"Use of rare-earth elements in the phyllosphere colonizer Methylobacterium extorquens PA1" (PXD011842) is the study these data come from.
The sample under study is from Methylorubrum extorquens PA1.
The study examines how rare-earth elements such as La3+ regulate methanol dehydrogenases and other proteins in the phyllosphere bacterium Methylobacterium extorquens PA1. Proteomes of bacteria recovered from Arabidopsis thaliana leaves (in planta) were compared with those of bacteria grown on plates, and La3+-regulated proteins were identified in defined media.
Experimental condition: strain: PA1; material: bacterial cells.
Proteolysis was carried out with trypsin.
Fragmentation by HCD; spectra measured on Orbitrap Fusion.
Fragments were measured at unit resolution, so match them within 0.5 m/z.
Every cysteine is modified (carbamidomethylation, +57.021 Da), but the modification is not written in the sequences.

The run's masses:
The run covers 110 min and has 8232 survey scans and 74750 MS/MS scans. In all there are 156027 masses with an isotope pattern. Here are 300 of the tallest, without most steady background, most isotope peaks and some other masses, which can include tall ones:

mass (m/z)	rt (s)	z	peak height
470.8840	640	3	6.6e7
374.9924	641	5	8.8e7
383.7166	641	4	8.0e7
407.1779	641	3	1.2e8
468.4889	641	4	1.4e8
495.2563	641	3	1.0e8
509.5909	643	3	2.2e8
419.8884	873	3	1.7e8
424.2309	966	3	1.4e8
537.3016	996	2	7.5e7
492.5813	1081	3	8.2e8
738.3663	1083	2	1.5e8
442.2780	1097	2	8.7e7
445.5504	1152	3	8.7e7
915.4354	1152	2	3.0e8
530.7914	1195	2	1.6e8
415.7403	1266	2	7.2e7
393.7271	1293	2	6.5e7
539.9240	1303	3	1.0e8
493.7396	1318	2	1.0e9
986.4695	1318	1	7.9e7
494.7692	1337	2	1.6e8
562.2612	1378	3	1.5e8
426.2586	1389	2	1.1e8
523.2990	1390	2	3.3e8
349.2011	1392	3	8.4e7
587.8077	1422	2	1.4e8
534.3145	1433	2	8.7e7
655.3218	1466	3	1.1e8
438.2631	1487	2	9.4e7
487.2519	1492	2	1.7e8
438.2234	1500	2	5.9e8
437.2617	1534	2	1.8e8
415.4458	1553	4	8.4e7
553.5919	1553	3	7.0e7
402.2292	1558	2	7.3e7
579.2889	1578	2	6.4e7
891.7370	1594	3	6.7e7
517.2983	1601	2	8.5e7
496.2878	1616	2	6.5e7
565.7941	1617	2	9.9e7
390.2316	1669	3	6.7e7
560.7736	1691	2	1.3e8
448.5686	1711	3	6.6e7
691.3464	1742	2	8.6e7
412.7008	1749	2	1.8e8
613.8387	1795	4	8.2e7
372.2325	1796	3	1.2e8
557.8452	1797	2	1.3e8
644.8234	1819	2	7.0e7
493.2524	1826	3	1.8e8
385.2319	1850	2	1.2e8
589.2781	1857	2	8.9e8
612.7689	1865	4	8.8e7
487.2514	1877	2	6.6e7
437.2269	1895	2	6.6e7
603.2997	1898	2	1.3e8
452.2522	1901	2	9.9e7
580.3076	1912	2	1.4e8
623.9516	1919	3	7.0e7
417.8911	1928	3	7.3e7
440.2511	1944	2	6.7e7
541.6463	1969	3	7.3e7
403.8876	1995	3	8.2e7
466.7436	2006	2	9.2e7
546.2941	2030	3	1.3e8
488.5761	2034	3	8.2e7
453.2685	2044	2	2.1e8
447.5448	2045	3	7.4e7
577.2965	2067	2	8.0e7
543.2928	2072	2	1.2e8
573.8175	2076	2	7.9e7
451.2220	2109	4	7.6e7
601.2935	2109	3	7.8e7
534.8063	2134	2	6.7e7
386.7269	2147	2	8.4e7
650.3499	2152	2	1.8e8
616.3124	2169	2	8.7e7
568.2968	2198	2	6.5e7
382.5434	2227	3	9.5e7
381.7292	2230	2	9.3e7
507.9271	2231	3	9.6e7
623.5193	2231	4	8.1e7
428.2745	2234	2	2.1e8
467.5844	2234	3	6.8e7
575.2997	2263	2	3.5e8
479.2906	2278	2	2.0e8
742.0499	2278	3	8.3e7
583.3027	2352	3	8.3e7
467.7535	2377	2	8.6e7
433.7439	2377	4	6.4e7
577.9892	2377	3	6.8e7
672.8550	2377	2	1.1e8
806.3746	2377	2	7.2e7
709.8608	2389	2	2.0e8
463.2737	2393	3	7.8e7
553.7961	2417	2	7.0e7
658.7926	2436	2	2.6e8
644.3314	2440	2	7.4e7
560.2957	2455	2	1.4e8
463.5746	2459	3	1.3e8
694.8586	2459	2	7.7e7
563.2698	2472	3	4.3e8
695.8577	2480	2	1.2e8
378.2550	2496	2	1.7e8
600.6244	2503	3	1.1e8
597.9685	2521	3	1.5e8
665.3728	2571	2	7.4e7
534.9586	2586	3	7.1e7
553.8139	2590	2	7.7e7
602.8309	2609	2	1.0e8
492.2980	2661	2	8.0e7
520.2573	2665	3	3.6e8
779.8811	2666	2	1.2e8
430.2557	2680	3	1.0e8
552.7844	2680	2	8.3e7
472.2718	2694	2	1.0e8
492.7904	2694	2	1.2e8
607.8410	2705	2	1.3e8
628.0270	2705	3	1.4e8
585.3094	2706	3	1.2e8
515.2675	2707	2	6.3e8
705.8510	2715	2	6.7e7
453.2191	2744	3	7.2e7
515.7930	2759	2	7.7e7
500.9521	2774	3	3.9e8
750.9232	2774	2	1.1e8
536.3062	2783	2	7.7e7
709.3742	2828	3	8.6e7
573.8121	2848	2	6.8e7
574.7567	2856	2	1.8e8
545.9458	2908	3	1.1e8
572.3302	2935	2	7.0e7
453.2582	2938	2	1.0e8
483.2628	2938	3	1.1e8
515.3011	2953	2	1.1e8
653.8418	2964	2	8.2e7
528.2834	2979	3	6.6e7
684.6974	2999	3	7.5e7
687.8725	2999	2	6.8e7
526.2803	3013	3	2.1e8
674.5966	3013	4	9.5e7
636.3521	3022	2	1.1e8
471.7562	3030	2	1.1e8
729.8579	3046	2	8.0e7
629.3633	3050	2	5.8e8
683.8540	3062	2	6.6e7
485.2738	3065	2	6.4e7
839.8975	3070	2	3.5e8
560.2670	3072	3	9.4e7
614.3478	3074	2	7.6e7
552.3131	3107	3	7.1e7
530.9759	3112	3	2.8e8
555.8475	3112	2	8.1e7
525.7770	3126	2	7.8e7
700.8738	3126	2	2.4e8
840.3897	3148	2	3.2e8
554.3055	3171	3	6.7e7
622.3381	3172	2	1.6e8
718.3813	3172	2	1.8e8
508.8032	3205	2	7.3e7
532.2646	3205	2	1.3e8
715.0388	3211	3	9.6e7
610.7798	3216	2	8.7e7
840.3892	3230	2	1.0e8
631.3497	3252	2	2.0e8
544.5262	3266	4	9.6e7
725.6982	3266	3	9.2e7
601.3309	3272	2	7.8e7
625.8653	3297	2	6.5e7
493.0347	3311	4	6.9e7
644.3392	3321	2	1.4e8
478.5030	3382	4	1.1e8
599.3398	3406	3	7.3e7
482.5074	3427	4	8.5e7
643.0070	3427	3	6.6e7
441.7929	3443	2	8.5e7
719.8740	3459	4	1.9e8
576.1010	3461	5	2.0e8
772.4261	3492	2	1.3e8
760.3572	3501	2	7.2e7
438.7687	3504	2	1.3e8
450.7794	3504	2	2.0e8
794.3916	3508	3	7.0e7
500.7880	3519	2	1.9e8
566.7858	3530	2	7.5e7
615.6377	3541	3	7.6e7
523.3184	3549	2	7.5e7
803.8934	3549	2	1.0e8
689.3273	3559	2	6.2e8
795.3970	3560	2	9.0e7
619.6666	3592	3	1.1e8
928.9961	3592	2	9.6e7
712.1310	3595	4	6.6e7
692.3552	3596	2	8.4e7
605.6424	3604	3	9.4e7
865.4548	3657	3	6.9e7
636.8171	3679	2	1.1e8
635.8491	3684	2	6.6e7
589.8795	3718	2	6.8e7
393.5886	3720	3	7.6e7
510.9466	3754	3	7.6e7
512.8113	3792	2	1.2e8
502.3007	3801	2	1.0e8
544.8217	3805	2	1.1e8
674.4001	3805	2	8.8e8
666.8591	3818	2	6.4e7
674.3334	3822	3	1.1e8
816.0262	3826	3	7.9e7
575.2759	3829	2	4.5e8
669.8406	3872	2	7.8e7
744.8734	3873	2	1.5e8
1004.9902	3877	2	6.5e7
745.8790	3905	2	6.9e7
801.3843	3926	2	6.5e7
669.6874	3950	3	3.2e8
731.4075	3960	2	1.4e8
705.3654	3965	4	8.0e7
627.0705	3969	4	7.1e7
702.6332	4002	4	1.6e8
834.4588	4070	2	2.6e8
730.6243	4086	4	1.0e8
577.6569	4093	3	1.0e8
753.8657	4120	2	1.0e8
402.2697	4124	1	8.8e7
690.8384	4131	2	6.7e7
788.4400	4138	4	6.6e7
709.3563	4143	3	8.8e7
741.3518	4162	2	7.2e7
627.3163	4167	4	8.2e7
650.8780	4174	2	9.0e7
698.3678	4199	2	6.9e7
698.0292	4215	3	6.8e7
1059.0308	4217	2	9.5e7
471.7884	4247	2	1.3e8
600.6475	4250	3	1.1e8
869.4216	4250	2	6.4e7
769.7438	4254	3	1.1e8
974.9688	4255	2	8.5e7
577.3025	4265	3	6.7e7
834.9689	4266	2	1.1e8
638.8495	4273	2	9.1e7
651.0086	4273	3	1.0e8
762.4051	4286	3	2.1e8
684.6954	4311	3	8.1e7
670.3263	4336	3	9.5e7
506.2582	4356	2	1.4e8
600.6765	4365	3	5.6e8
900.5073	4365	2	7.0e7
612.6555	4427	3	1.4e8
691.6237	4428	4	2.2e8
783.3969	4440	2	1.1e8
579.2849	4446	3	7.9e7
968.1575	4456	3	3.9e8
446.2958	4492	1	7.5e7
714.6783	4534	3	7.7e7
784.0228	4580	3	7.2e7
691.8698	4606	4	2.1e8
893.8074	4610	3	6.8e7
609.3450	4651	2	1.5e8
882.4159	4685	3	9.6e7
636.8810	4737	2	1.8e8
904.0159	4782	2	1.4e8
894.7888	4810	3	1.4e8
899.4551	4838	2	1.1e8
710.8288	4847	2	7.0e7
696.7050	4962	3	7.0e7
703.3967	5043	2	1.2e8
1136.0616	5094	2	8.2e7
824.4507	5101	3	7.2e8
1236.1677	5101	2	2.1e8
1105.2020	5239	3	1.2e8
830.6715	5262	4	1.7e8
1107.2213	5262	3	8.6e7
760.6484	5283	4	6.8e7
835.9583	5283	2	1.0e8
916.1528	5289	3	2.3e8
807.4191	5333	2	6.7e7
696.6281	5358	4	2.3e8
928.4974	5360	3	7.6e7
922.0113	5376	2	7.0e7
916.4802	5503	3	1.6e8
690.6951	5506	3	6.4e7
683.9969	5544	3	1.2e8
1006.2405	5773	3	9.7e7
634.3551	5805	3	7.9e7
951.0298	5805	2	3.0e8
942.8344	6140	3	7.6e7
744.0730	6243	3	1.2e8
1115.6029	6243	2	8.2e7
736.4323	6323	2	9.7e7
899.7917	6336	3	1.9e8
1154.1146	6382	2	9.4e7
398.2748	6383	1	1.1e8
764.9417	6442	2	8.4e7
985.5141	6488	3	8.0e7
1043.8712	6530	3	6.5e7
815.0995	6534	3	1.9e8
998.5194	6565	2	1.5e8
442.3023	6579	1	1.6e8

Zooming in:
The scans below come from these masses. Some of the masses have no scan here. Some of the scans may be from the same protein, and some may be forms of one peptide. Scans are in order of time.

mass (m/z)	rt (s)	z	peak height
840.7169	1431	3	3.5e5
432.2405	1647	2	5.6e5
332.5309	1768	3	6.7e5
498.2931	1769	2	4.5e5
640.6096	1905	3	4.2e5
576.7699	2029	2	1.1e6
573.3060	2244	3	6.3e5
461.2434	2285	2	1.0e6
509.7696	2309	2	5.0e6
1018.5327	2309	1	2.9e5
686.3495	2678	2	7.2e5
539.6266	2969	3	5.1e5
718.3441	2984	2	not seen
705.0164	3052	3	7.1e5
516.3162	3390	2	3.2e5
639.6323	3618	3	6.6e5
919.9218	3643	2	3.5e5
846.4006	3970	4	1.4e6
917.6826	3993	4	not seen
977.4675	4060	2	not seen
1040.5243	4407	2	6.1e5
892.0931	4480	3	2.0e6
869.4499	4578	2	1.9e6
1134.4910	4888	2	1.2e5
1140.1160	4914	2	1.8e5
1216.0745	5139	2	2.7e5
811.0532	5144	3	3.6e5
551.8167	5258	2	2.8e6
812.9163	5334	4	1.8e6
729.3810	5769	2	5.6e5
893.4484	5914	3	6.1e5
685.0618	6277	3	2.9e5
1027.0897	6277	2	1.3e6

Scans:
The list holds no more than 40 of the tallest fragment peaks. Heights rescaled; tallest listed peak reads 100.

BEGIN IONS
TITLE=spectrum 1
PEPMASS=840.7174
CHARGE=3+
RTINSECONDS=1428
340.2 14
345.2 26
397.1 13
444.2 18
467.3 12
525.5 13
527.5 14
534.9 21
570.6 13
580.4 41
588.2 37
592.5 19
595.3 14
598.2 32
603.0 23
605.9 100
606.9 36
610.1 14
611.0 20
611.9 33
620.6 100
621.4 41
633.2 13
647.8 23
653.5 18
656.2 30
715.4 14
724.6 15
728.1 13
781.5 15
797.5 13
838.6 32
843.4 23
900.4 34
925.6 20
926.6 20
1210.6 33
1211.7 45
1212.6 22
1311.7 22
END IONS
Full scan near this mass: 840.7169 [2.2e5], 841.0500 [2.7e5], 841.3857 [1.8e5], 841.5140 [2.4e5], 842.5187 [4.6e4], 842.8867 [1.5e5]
Ranked matches: {"ADERQDAGGPANGAPSTSGGAYSQGAK": "90%"}
Peak assignments:
444.2,a4
534.9,b11++
605.9,y13++
620.6,b13++
653.5,y6
656.2,b14++
715.4,b6
724.6,y7
781.5,y8
838.6,y9
843.4,b8
900.4,b9
925.6,y10
1210.6,y13

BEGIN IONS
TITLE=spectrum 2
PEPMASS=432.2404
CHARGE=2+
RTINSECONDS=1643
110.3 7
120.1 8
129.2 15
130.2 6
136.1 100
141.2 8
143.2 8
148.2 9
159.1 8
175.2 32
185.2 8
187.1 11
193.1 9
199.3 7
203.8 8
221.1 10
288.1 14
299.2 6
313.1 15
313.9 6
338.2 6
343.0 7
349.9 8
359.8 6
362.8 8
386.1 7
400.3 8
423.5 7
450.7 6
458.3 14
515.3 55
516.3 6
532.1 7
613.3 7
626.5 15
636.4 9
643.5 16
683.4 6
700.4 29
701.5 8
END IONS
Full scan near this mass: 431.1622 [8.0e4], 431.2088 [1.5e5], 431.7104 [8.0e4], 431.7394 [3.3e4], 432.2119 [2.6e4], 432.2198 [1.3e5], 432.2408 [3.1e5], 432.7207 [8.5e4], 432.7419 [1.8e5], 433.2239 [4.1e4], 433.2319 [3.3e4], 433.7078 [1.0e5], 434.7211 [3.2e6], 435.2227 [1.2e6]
Ranked matches: {"YGQGGLIR": "99%"}
Peak assignments:
175.2,y1
193.1,a2
221.1,b2
288.1,y2
458.3,y4
515.3,y5
516.3,y5 isotope
643.5,y6
683.4,y7-NH3
700.4,y7
701.5,y7 isotope

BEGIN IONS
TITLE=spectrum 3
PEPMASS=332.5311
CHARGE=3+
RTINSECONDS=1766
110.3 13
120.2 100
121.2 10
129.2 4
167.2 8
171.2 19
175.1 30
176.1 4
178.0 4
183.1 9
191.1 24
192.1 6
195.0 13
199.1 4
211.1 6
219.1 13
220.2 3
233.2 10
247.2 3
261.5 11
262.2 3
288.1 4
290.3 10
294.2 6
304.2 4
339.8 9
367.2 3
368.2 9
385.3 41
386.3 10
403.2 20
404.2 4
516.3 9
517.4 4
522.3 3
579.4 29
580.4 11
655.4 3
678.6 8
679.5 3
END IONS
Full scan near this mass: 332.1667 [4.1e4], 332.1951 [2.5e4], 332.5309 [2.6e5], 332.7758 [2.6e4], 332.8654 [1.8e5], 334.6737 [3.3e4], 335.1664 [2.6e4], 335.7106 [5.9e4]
Ranked matches: {"AFVVGHPIR": "99%"}
Peak assignments:
120.2,imm. F
175.1,y1
191.1,a2
219.1,b2
261.5,y4++
288.1,y2
290.3,y5++ or a3
339.8,y6++
367.2,y3-H2O
368.2,y3-NH3
385.3,y3
386.3,y3 isotope
522.3,y4
579.4,y5
580.4,y5 isotope

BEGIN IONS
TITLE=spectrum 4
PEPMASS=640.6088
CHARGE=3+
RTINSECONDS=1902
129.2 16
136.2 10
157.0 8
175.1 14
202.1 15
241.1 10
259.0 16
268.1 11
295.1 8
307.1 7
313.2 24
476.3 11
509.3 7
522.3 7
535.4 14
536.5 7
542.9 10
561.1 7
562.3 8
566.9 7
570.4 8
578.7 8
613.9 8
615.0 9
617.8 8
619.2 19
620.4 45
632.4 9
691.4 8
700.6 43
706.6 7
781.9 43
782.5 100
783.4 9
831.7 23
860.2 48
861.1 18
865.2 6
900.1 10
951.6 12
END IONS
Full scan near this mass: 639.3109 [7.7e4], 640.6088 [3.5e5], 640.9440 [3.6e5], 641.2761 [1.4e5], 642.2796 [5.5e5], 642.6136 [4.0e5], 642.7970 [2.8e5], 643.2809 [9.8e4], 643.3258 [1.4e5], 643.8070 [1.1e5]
Ranked matches: {"SNGVYCTQCEADGFRR": "99%"}
Peak assignments:
136.2,imm. Y
157.0,y1-H2O
175.1,y1
202.1,b2
241.1,b3-H2O
259.0,b3
268.1,y4++
313.2,y2-H2O
535.4,y4
620.4,y10++
632.4,y5-H2O
691.4,y11-H2O++
700.6,y11++
781.9,y12++
831.7,y13++
860.2,y14++

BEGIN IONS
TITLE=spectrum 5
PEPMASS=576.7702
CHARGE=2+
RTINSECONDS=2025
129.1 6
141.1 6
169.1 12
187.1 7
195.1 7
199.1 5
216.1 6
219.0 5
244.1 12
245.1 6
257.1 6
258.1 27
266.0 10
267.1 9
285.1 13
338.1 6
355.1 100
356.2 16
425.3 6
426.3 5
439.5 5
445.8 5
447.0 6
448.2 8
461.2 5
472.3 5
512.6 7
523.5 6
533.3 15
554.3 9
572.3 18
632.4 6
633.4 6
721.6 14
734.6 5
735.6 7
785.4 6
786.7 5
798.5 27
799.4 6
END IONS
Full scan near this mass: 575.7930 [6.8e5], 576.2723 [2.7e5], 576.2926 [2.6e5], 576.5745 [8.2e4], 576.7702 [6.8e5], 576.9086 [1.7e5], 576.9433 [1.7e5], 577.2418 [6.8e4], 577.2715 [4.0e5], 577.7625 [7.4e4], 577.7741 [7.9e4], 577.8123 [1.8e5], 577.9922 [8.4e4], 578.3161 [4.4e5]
Ranked matches: {"HFASEPEPPAA": "99%"}
Peak assignments:
257.1,a2
258.1,y3
285.1,b2
338.1,b3-H2O
355.1,y4
425.3,b4-H2O
448.2,b8++
554.3,b5-H2O
572.3,b5
798.5,b7
799.4,b7 isotope

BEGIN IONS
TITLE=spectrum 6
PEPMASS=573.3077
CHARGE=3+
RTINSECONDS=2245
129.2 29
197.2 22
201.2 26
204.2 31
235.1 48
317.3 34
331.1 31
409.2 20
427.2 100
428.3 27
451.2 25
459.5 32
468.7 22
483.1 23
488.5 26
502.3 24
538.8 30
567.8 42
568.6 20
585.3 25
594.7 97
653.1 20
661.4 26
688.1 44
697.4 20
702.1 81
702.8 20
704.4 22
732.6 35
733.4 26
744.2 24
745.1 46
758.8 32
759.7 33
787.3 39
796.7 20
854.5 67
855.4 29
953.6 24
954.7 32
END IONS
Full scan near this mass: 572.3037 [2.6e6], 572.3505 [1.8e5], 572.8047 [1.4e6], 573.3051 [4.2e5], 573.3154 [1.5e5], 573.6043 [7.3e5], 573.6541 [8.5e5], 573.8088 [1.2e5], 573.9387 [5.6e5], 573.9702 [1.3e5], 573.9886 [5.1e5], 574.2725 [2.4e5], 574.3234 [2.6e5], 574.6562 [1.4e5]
Ranked matches: no peptide assigned

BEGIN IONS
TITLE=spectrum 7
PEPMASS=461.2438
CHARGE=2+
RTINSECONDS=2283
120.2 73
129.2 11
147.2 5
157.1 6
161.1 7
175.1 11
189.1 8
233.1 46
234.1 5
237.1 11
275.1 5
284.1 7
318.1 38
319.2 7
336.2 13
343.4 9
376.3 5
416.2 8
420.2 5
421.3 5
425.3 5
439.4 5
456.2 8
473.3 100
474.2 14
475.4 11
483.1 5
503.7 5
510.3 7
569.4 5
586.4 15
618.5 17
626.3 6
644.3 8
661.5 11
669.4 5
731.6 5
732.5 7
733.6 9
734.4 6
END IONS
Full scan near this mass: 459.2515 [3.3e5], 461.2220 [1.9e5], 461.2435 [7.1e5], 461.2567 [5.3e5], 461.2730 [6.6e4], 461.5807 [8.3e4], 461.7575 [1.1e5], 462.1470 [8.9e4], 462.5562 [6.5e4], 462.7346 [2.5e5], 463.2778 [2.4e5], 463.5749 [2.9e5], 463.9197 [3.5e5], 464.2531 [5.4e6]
Ranked matches: {"TSFLPGSGR": "99%"}
Peak assignments:
120.2,imm. F
157.1,y1-H2O
161.1,a2
175.1,y1
189.1,b2
237.1,y5++
318.1,b3-H2O
336.2,b3
376.3,y4
456.2,y5-NH3
473.3,y5
474.2,y5 isotope
569.4,y6-NH3
586.4,y6
733.6,y7

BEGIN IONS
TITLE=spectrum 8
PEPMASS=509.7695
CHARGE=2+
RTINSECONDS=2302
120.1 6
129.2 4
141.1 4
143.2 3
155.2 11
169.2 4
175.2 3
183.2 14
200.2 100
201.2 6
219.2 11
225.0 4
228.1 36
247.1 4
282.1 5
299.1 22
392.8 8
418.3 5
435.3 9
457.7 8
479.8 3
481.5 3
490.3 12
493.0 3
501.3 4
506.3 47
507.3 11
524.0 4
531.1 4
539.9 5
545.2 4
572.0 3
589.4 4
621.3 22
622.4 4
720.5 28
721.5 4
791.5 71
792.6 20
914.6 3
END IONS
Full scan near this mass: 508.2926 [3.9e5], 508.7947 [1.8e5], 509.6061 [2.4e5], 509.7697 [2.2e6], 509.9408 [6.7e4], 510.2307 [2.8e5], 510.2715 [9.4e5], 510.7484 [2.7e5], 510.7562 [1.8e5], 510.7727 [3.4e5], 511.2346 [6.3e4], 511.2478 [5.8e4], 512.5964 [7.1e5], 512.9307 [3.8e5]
Ranked matches: {"NIAVDAPYR": "99%"}
Peak assignments:
175.2,y1
200.2,a2
228.1,b2
282.1,b3-NH3
299.1,b3
418.3,y3-NH3
435.3,y3
506.3,y4
507.3,y4 isotope
621.3,y5
622.4,y5 isotope
720.5,y6
721.5,y6 isotope
791.5,y7
792.6,y7 isotope

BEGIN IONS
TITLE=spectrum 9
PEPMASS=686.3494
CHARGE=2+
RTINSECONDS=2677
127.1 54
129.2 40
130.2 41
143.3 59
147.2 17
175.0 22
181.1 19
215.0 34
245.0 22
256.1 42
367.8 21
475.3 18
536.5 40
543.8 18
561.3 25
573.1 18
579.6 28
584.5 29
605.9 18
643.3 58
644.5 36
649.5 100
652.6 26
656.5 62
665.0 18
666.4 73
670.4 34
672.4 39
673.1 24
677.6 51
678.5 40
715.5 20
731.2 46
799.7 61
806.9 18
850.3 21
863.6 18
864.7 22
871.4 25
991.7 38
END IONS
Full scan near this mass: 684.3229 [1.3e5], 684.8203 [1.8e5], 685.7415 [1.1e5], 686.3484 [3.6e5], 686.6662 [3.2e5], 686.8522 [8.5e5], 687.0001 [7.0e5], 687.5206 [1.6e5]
Ranked matches: no reliable match

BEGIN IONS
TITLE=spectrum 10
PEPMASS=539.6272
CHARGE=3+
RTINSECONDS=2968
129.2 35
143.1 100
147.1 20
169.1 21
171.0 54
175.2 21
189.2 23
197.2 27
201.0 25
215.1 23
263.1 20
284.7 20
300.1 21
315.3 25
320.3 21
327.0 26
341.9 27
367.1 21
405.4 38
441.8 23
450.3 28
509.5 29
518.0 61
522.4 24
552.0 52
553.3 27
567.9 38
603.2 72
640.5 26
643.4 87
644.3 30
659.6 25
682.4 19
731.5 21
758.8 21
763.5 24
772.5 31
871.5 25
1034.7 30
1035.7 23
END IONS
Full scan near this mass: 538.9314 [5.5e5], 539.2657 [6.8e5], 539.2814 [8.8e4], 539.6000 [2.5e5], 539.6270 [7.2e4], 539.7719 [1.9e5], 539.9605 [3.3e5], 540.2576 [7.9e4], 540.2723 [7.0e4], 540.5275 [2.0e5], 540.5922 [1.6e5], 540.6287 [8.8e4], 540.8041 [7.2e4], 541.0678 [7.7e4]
Ranked matches: {"AVEIAVYVEPGKADR": "99%"}
Peak assignments:
143.1,a2
171.0,b2
175.2,y1
300.1,b3
518.0,y9++
603.2,y11++
643.4,y6
644.3,y6 isotope
659.6,y12++
772.5,y7
871.5,y8
1034.7,y9
1035.7,y9 isotope

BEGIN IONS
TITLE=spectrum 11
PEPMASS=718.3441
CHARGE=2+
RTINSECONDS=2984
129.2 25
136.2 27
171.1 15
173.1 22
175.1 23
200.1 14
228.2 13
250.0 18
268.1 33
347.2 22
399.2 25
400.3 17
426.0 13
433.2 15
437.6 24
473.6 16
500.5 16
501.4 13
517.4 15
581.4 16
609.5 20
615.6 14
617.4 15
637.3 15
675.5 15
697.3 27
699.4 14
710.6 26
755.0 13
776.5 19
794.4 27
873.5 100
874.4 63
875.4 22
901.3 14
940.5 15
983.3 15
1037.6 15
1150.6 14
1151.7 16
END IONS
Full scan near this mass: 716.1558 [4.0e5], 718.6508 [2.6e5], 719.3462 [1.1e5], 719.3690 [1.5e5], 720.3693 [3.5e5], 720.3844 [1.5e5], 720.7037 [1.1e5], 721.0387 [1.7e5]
Ranked matches: {"ATINYPFEMGHR": "90%"}
Peak assignments:
136.2,imm. Y
173.1,b2
175.1,y1
268.1,b3-H2O
437.6,y7++
500.5,y4
776.5,y6
873.5,y7
874.4,y7 isotope
1150.6,y9

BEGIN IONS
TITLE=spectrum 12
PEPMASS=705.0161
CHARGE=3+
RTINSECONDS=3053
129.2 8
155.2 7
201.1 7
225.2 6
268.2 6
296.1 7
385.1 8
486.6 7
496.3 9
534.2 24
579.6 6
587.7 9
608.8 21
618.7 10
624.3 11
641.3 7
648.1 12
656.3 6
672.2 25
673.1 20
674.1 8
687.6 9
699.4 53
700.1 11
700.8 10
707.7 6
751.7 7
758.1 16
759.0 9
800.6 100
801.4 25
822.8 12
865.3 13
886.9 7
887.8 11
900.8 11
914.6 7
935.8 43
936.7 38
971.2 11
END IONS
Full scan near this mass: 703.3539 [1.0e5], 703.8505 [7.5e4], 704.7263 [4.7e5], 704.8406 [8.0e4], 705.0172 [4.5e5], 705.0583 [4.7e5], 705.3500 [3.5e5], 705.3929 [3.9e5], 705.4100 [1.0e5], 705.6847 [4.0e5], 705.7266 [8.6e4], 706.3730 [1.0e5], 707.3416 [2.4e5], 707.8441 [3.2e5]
Ranked matches: {"EALAEPEGTPFSPDAAAAGRR": "90%"}
Peak assignments:
201.1,b2
296.1,b3-H2O
385.1,b4
486.6,y10++
496.3,b5-H2O
534.2,y16+++
672.2,y7
687.6,y14++
699.4,p-H2O+++
751.7,y15++
800.6,y16++
865.3,y17++
900.8,y18++

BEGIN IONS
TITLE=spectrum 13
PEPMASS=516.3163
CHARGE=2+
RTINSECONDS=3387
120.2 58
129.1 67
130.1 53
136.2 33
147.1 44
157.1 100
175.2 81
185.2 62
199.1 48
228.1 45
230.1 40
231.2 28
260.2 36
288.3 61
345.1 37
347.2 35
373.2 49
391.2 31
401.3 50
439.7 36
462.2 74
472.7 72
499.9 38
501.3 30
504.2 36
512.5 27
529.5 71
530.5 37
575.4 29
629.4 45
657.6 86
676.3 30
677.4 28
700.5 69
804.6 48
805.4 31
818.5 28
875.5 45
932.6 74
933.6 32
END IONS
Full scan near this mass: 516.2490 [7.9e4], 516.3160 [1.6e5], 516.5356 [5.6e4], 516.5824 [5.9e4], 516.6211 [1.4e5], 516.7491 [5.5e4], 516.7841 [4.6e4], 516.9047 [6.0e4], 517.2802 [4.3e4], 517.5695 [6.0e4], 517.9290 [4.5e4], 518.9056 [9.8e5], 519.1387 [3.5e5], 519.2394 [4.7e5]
Ranked matches: {"VGAFQGVILK": "99%"}
Peak assignments:
120.2,imm. F
129.1,a2
147.1,y1
157.1,b2
228.1,b3
260.2,y2
373.2,y3
529.5,y5
657.6,y6
804.6,y7
805.4,y7 isotope
875.5,y8
932.6,y9
933.6,y9 isotope

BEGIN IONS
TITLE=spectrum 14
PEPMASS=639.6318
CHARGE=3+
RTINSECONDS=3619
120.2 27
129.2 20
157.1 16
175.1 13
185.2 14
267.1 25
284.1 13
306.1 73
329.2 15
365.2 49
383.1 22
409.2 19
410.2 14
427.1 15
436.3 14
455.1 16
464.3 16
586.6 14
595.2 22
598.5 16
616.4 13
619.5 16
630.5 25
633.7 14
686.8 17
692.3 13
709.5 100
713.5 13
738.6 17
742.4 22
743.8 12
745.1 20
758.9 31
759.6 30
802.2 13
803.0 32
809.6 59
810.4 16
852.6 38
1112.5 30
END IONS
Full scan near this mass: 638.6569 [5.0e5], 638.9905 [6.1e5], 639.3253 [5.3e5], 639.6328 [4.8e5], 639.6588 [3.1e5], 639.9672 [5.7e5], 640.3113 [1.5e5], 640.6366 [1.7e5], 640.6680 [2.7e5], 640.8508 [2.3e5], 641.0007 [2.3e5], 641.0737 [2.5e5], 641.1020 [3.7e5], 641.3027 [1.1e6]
Ranked matches: {"EGLTVFRDQEFSSDMR": "99%"}
Peak assignments:
120.2,imm. F
157.1,y1-H2O
175.1,y1
306.1,y2
383.1,b4-H2O
436.3,y7++
595.2,y5
633.7,p-H2O+++
709.5,y11++
742.4,y6
758.9,y12++
809.6,y13++

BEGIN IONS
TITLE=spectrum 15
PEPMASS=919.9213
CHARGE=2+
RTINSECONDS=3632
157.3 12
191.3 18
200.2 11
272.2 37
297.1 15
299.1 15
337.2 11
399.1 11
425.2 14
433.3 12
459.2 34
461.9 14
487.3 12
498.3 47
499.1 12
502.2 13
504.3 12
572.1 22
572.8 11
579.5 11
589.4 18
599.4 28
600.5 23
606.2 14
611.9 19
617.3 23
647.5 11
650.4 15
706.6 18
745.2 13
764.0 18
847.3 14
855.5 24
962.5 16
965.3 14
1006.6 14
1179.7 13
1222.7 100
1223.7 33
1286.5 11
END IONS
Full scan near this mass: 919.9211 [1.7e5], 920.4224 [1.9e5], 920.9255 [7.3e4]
Ranked matches: {"AFGGGNLPYDEGYPEPR": "90%"}
Peak assignments:
191.3,a2
272.2,y2
487.3,b6-NH3
498.3,y4
499.1,y4 isotope
504.3,b6
589.4,a7
599.4,b7-H2O
611.9,y10++
617.3,b7
847.3,y7
962.5,y8
1222.7,y10
1223.7,y10 isotope

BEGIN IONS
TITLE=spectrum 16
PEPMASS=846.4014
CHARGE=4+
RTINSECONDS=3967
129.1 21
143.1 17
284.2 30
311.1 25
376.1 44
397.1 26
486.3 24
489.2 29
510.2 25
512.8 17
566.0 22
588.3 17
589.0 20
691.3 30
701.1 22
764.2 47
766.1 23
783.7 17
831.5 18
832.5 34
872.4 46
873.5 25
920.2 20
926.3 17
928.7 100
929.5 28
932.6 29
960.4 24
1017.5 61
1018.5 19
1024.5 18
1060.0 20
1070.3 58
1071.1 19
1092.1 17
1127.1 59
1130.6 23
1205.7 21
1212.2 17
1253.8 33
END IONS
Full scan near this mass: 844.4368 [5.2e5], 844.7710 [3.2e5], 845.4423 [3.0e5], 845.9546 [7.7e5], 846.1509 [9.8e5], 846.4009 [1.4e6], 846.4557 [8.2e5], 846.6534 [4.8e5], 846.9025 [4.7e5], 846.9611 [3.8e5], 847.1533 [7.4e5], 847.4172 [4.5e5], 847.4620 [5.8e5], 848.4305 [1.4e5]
Ranked matches: {"HSMGPGAQGKGDGSGAMTDLPEGILGENEVLSNR isolated at M+1": "75%"}
Peak assignments:
284.2,b6++
376.1,y3
489.2,y4
510.2,b5
566.0,y10++
588.3,y5
764.2,b17++ or y14++
831.5,y7
928.7,y17++ or b20++
960.4,y8
1017.5,y9
1018.5,y9 isotope
1070.3,b23++ or b33+++
1130.6,y10

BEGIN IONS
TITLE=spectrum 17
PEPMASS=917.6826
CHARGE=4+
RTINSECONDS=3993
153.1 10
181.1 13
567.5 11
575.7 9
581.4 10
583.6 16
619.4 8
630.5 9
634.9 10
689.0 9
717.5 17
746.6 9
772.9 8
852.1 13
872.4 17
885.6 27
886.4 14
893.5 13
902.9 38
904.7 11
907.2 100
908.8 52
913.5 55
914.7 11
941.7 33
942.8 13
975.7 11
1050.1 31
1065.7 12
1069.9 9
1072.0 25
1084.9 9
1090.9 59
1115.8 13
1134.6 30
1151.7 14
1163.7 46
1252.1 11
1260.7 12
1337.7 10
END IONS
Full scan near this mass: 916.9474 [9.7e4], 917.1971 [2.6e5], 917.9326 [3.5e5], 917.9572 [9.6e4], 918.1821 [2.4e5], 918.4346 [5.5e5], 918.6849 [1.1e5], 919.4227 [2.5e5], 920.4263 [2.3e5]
Ranked matches: {"[+43.0058]-HSMGPGAQGKGDGSGAMTDLPEGILGENEVLSNRDK": "25%"}
Peak assignments:
153.1,a1
181.1,b1
619.4,y5
885.6,y16++
893.5,b19++
913.5,p-H2O++++
1050.1,y19++
1090.9,y33+++
1115.8,y20++
1134.6,y34+++
1163.7,y35+++
1252.1,y24++
1260.7,y11
1337.7,y26++

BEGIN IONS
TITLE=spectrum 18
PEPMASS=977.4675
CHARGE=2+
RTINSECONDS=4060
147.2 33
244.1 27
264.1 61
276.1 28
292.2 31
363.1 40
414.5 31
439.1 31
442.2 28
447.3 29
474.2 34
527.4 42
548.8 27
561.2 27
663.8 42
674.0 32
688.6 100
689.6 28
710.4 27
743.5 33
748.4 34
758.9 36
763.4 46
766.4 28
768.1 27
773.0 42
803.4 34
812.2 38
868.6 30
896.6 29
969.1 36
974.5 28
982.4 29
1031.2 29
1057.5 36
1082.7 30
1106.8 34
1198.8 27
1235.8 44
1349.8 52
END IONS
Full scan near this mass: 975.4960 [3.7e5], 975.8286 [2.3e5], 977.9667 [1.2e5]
Ranked matches: {"QYAEINNFYTATVYEK": "99%"}
Peak assignments:
147.2,y1
264.1,a2
276.1,y2
292.2,b2
363.1,b3
439.1,y3
474.2,b4-H2O
561.2,y9++
710.4,y6
974.5,y8
1235.8,y10
1349.8,y11

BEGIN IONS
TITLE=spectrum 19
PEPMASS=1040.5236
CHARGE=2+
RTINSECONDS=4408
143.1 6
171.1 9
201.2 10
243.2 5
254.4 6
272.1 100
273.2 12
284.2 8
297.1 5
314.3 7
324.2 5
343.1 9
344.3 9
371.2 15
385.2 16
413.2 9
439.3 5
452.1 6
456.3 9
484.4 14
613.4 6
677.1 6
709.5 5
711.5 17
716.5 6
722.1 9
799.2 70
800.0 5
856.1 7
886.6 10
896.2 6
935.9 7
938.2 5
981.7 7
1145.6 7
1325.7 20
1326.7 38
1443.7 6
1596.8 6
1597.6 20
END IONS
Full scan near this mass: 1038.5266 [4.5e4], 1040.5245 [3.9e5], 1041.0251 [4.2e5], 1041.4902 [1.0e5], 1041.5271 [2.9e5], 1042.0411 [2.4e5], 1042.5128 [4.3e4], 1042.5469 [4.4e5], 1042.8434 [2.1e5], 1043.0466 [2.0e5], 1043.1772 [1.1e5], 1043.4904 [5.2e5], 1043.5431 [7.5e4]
Ranked matches: {"VAAELPGPSLCVPTDVSDPR": "90%"}
Peak assignments:
143.1,a2
171.1,b2
254.4,y2-H2O
272.1,y2
343.1,a4
371.2,b4
456.3,a5 or y4-H2O
484.4,b5
722.1,y13++
799.2,y15++
886.6,y8
1145.6,y10
1596.8,y15

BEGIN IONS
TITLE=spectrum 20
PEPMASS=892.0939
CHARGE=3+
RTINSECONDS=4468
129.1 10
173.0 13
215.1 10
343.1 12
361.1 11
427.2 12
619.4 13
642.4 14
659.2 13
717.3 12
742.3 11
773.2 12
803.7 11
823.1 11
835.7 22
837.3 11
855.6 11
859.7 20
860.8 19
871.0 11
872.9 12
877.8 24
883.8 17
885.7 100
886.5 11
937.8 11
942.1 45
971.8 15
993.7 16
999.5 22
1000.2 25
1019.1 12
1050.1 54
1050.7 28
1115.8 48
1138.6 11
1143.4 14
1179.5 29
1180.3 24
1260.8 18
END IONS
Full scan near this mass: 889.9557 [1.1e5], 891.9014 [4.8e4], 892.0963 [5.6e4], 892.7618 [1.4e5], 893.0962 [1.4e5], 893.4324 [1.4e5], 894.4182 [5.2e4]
Ranked matches: {"GDGSGAMTDLPEGILGENEVLSNRDK": "90%"}
Peak assignments:
129.1,y1-H2O
173.0,b2
427.2,b6-H2O
619.4,y5
642.4,b14-H2O++
659.2,b8-H2O
837.3,y15++
885.7,y16++
942.1,y17++
999.5,y18++
1050.1,y19++
1115.8,y20++
1179.5,y22++
1260.8,y11

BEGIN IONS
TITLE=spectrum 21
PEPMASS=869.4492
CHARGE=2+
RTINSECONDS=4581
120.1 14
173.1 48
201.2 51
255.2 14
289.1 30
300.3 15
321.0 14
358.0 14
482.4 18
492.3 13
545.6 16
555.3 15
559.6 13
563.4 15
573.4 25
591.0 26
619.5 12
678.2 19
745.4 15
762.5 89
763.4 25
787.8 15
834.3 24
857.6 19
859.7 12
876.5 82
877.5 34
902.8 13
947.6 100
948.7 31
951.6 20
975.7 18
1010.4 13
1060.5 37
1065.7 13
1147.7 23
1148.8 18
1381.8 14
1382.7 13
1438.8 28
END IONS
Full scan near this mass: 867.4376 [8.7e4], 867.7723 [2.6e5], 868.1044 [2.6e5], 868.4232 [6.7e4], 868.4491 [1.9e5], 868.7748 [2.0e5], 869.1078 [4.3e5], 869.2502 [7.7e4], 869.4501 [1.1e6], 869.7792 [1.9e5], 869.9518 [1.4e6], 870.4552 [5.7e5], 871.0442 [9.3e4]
Ranked matches: {"SLVGSFSLANPTQFNR": "99%"}
Peak assignments:
120.1,imm. F
173.1,a2
201.2,b2
289.1,y2
300.3,b3
563.4,a6
573.4,b6-H2O
678.2,b7
745.4,y6-NH3
762.5,y6
763.4,y6 isotope
876.5,y7
877.5,y7 isotope
947.6,y8
948.7,y8 isotope
1060.5,y9
1147.7,y10
1148.8,y10 isotope
1381.8,y12
1382.7,y12 isotope
1438.8,y13

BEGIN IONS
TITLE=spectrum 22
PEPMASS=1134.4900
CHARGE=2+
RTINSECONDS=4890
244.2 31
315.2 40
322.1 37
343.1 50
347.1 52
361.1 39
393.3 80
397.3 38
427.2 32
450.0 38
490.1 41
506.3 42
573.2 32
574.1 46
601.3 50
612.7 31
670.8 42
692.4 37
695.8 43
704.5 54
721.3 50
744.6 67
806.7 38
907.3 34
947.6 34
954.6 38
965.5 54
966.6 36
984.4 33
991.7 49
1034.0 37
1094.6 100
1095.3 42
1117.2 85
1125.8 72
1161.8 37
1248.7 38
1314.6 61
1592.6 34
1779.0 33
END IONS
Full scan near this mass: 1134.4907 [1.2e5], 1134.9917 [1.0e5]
Ranked matches: {"LGGFDEGYDGYGAEDTDLAFR": "90%"}
Peak assignments:
393.3,y3
490.1,b5
506.3,y4
601.3,b6-H2O
947.6,y17++
954.6,b9
1094.6,y10
1125.8,p-H2O++
1314.6,y12
1592.6,y14

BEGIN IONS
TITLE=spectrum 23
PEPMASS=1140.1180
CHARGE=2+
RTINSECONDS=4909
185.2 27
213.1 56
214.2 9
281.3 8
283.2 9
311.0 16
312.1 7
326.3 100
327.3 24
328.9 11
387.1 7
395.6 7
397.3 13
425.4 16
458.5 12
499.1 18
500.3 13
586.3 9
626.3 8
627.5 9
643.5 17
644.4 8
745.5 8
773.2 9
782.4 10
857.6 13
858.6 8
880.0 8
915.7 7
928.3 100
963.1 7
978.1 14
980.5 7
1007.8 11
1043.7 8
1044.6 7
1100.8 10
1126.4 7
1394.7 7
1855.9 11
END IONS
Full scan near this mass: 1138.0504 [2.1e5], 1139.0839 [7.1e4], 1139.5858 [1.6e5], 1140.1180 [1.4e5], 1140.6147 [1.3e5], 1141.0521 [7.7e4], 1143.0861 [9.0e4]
Ranked matches: {"IVLVPGQVEDDASVLTGSPQVR": "90%"}
Peak assignments:
185.2,a2
213.1,b2
326.3,b3
397.3,a4
425.4,b4
499.1,y4
586.3,y5
626.3,y6-NH3
643.5,y6
644.4,y6 isotope
857.6,y8
858.6,y8 isotope
928.3,y18++
1043.7,y10
1394.7,a14

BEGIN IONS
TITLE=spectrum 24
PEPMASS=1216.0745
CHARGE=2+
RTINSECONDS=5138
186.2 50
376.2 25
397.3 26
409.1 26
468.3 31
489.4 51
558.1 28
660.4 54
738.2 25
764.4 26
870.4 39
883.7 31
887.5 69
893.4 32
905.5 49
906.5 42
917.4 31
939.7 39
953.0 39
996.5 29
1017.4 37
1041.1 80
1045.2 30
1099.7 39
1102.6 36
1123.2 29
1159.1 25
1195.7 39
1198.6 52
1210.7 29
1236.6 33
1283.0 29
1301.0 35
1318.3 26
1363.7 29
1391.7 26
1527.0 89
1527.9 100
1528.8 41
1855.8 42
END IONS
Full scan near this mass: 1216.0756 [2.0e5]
Ranked matches: {"GDGSGAMTDLPEGILGENEVLSNR": "90%"}
Peak assignments:
376.2,y3
489.4,y4
558.1,b7-H2O
764.4,a9
887.5,b10-H2O
905.5,b10
1017.4,y9
1283.0,y12-H2O
1301.0,y12
1527.0,y14
1527.9,y14 isotope
1855.8,y17

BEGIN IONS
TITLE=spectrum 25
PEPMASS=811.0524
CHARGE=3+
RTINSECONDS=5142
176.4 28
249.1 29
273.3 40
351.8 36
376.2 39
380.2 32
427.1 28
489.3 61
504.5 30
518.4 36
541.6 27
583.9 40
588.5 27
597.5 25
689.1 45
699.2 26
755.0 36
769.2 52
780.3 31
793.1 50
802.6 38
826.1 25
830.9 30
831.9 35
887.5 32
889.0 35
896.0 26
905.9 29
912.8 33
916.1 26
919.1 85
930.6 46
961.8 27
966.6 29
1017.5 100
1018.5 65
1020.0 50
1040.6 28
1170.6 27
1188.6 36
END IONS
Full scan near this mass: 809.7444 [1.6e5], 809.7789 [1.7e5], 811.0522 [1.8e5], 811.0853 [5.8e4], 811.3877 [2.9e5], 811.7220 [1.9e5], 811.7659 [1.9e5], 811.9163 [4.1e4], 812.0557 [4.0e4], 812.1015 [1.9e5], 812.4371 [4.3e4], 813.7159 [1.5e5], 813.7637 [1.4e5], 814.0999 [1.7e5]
Same neutral mass as scan 24, at another charge and at about the same time. Shared peaks include scan 24's y3, y4 and y9.
Ranked matches: {"GDGSGAMTDLPEGILGENEVLSNR": "90%"}
Peak assignments:
376.2,y3
427.1,b6-H2O
489.3,y4
588.5,y5
1017.5,y9
1018.5,y9 isotope
1170.6,b13-H2O
1188.6,b13

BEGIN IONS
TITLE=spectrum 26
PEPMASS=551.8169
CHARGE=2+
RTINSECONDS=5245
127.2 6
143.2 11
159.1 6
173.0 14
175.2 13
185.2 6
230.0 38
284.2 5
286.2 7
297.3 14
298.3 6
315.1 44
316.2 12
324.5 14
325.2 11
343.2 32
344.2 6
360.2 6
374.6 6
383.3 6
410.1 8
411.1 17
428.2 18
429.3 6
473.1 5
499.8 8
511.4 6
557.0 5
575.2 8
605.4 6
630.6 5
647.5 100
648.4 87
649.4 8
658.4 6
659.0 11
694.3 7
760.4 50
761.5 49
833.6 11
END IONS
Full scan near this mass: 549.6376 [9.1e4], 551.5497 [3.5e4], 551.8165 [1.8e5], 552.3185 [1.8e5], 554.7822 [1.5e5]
Ranked matches: no reliable match

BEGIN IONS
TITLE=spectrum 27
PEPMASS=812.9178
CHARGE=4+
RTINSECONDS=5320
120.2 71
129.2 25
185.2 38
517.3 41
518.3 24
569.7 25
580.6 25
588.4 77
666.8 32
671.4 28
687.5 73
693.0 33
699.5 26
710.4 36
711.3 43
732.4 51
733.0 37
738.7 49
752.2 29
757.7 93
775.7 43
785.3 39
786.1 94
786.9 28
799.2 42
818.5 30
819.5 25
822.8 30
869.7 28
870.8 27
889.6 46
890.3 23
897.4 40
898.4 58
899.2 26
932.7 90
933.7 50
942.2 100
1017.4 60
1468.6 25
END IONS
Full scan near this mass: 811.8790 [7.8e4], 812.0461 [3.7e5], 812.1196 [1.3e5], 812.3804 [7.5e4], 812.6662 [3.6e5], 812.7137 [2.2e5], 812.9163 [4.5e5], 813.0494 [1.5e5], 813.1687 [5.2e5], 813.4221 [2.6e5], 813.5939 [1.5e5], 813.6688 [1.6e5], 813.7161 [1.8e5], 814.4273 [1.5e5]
Ranked matches: unknown

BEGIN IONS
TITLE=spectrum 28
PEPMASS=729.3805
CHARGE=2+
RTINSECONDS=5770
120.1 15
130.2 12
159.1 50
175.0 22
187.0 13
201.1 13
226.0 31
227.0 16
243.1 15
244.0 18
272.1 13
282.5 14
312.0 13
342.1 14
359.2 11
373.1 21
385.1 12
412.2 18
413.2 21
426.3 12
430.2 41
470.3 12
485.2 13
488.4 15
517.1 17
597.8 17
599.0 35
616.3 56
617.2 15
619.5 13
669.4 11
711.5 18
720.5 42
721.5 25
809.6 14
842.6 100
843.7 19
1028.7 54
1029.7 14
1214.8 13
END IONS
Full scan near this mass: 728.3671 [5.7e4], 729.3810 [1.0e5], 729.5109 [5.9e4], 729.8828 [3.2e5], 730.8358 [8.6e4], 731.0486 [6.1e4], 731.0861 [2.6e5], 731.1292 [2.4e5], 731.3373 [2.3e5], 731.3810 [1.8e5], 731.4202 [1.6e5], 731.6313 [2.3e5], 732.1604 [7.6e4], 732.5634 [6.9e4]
Ranked matches: {"QDWWIIQELAR": "99%"}
Peak assignments:
159.1,imm. W
175.0,y1
226.0,b2-H2O
244.0,b2
359.2,y3
412.2,b3-H2O
413.2,b3-NH3
430.2,b3
470.3,y4-H2O
488.4,y4
616.3,y5 or b4
711.5,b5-H2O or y6-H2O
720.5,p-H2O++
842.6,y7
843.7,y7 isotope
1028.7,y8
1029.7,y8 isotope
1214.8,y9

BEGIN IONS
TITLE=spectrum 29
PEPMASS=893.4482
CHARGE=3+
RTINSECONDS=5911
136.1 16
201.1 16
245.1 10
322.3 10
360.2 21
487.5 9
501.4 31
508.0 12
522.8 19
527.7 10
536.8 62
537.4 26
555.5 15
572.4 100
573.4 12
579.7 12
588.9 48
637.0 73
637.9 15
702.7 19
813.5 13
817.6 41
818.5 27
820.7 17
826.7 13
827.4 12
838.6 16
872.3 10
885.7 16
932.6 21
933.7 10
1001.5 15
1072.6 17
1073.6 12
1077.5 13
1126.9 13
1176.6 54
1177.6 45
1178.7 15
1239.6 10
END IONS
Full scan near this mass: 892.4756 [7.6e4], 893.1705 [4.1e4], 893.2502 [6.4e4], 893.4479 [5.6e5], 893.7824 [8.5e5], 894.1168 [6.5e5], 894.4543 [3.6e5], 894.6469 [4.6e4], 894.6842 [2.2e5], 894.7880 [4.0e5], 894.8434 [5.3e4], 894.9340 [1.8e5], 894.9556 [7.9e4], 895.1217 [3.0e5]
Ranked matches: {"EAVRVPADYAAEMVPFDPLVGEFR": "99%"}
Peak assignments:
136.1,imm. Y
201.1,b2
322.3,y2
501.4,b9++
536.8,b10++
555.5,b5
572.4,b11++
588.9,y10++
637.0,b12++
702.7,b13++
817.6,y7
818.5,y7 isotope
838.6,b8
932.6,y8
933.7,y8 isotope
1001.5,b9
1072.6,b10
1073.6,b10 isotope
1176.6,y10
1177.6,y10 isotope
1239.6,y22++

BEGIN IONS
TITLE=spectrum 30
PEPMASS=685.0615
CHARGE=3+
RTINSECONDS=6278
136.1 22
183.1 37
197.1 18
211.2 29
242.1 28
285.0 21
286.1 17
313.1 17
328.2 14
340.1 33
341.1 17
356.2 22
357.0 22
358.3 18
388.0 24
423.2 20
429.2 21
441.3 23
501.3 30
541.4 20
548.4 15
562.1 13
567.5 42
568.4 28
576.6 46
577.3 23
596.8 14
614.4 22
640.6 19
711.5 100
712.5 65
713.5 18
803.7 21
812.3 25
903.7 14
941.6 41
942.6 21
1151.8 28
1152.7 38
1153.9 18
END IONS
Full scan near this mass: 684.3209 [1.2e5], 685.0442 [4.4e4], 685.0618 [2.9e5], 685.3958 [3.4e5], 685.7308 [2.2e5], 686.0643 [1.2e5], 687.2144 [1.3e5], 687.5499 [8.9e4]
Ranked matches: {"AAVADIVYVPLETPLLAAAR": "99%"}
Peak assignments:
136.1,imm. Y
242.1,b3
313.1,b4
356.2,y7++
388.0,y4
501.3,y5
541.4,b6
567.5,y11-H2O++
576.6,y11++
614.4,y6
640.6,b7
711.5,y7
803.7,b8
812.3,y8
941.6,y9
942.6,y9 isotope
1151.8,y11

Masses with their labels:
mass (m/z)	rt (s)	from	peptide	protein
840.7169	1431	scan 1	ADERQDAGGPANGAPSTSGGAYSQGAK	Tungsten-containing formate dehydrogenase alpha subunit (Q8KTI7)
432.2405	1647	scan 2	YGQGGLIR	Mandelate racemase/muconate lactonizing enzyme family protein (A0AAX3WGL4)
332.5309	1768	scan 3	AFVVGHPIR	aroE
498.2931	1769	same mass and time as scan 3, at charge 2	AFVVGHPIR	aroE
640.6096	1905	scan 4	SNGVYCTQCEADGFRR	Aminopeptidase N (B7L0D4)
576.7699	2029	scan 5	HFASEPEPPAA	2'-deoxycytidine 5'-triphosphate deaminase (A0AAX3WFS5)
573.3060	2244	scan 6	unassigned	-
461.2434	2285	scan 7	TSFLPGSGR	2'-deoxycytidine 5'-triphosphate deaminase (A0AAX3WFS5)
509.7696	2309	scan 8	NIAVDAPYR	nuoI
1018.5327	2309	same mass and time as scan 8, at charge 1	NIAVDAPYR	nuoI
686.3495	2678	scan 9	unassigned	-
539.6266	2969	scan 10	AVEIAVYVEPGKADR	Aminopeptidase N (B7L0D4)
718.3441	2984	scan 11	ATINYPFEMGHR	nuoI
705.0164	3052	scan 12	EALAEPEGTPFSPDAAAAGRR	Aminopeptidase N (B7L0D4)
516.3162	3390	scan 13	VGAFQGVILK	gcvP
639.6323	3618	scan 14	EGLTVFRDQEFSSDMR	Aminopeptidase N (B7L0D4)
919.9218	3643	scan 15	AFGGGNLPYDEGYPEPR	gcvP
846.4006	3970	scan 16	HSMGPGAQGKGDGSGAMTDLPEGILGENEVLSNR isolated at M+1 (uncertain)	Uncharacterized protein (A0A2N9ALI9), if the peptide is right
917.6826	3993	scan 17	[+43.0058]-HSMGPGAQGKGDGSGAMTDLPEGILGENEVLSNRDK (only a guess)	Uncharacterized protein (A0A2N9ALI9), if the peptide is right
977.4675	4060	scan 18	QYAEINNFYTATVYEK	Aminopeptidase N (B7L0D4)
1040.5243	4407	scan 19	VAAELPGPSLCVPTDVSDPR	Putative short-chain dehydrogenase/reductase (A0A2N9AK64)
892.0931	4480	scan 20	GDGSGAMTDLPEGILGENEVLSNRDK	Uncharacterized protein (A0A2N9ALI9)
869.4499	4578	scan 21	SLVGSFSLANPTQFNR	Aminopeptidase N (B7L0D4)
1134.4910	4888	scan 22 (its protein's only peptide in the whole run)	LGGFDEGYDGYGAEDTDLAFR	Glycosyltransferase (A0AAX3WIR6) (rests on one peptide)
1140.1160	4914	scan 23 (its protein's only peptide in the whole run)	IVLVPGQVEDDASVLTGSPQVR	Capsular biosynthesis protein (A0AAX3W8S1) (rests on one peptide)
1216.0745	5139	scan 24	GDGSGAMTDLPEGILGENEVLSNR	Uncharacterized protein (A0A2N9ALI9)
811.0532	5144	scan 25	GDGSGAMTDLPEGILGENEVLSNR	Uncharacterized protein (A0A2N9ALI9)
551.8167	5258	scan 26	unassigned	-
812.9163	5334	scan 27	unassigned	-
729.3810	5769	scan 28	QDWWIIQELAR	Tungsten-containing formate dehydrogenase alpha subunit (Q8KTI7)
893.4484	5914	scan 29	EAVRVPADYAAEMVPFDPLVGEFR	2'-deoxycytidine 5'-triphosphate deaminase (A0AAX3WFS5)
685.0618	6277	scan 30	AAVADIVYVPLETPLLAAAR	aroE
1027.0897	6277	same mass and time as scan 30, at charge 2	AAVADIVYVPLETPLLAAAR	aroE

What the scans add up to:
- Scans 1 and 28: 2 peptides of Tungsten-containing formate dehydrogenase alpha subunit (Q8KTI7, Methylorubrum extorquens). These scans cover residues 19-45 and 773-783 of its 989 residues.
- Scans 3 and 30: 2 peptides of Shikimate dehydrogenase (NADP(+)) (aroE, B7KUC5, Methylorubrum extorquens). These scans cover residues 15-23 and 223-242 of its 288 residues.
- Scans 4, 10, 12, 14, 18 and 21: 6 peptides of Aminopeptidase N (Mchl_0476, B7L0D4, Methylorubrum extorquens). These scans cover residues 118-133, 215-229, 327-342, 375-390, 665-685 and 791-806 of its 878 residues.
- Scans 5, 7 and 29: 3 peptides of 2'-deoxycytidine 5'-triphosphate deaminase (KEC54_01770, A0AAX3WFS5, Methylorubrum extorquens). These scans cover residues 55-63, 263-286 and 362-372 of its 372 residues.
- Scans 8 and 11: 2 peptides of NADH-quinone oxidoreductase subunit I (nuoI, A9W1M5, Methylorubrum extorquens). These scans cover residues 31-42 and 154-162 of its 162 residues.
- Scans 13 and 15: 2 peptides of Glycine dehydrogenase (decarboxylating) (gcvP, A0AAX3WJE4, Methylorubrum extorquens). These scans cover residues 392-401 and 437-453 of its 948 residues.
- Scans 20, 24 and 25: 2 peptides of Uncharacterized protein (TK0001_1561, A0A2N9ALI9, Methylorubrum extorquens). These scans cover residues 17-42 of its 149 residues. Scans 16 and 17 may belong here too.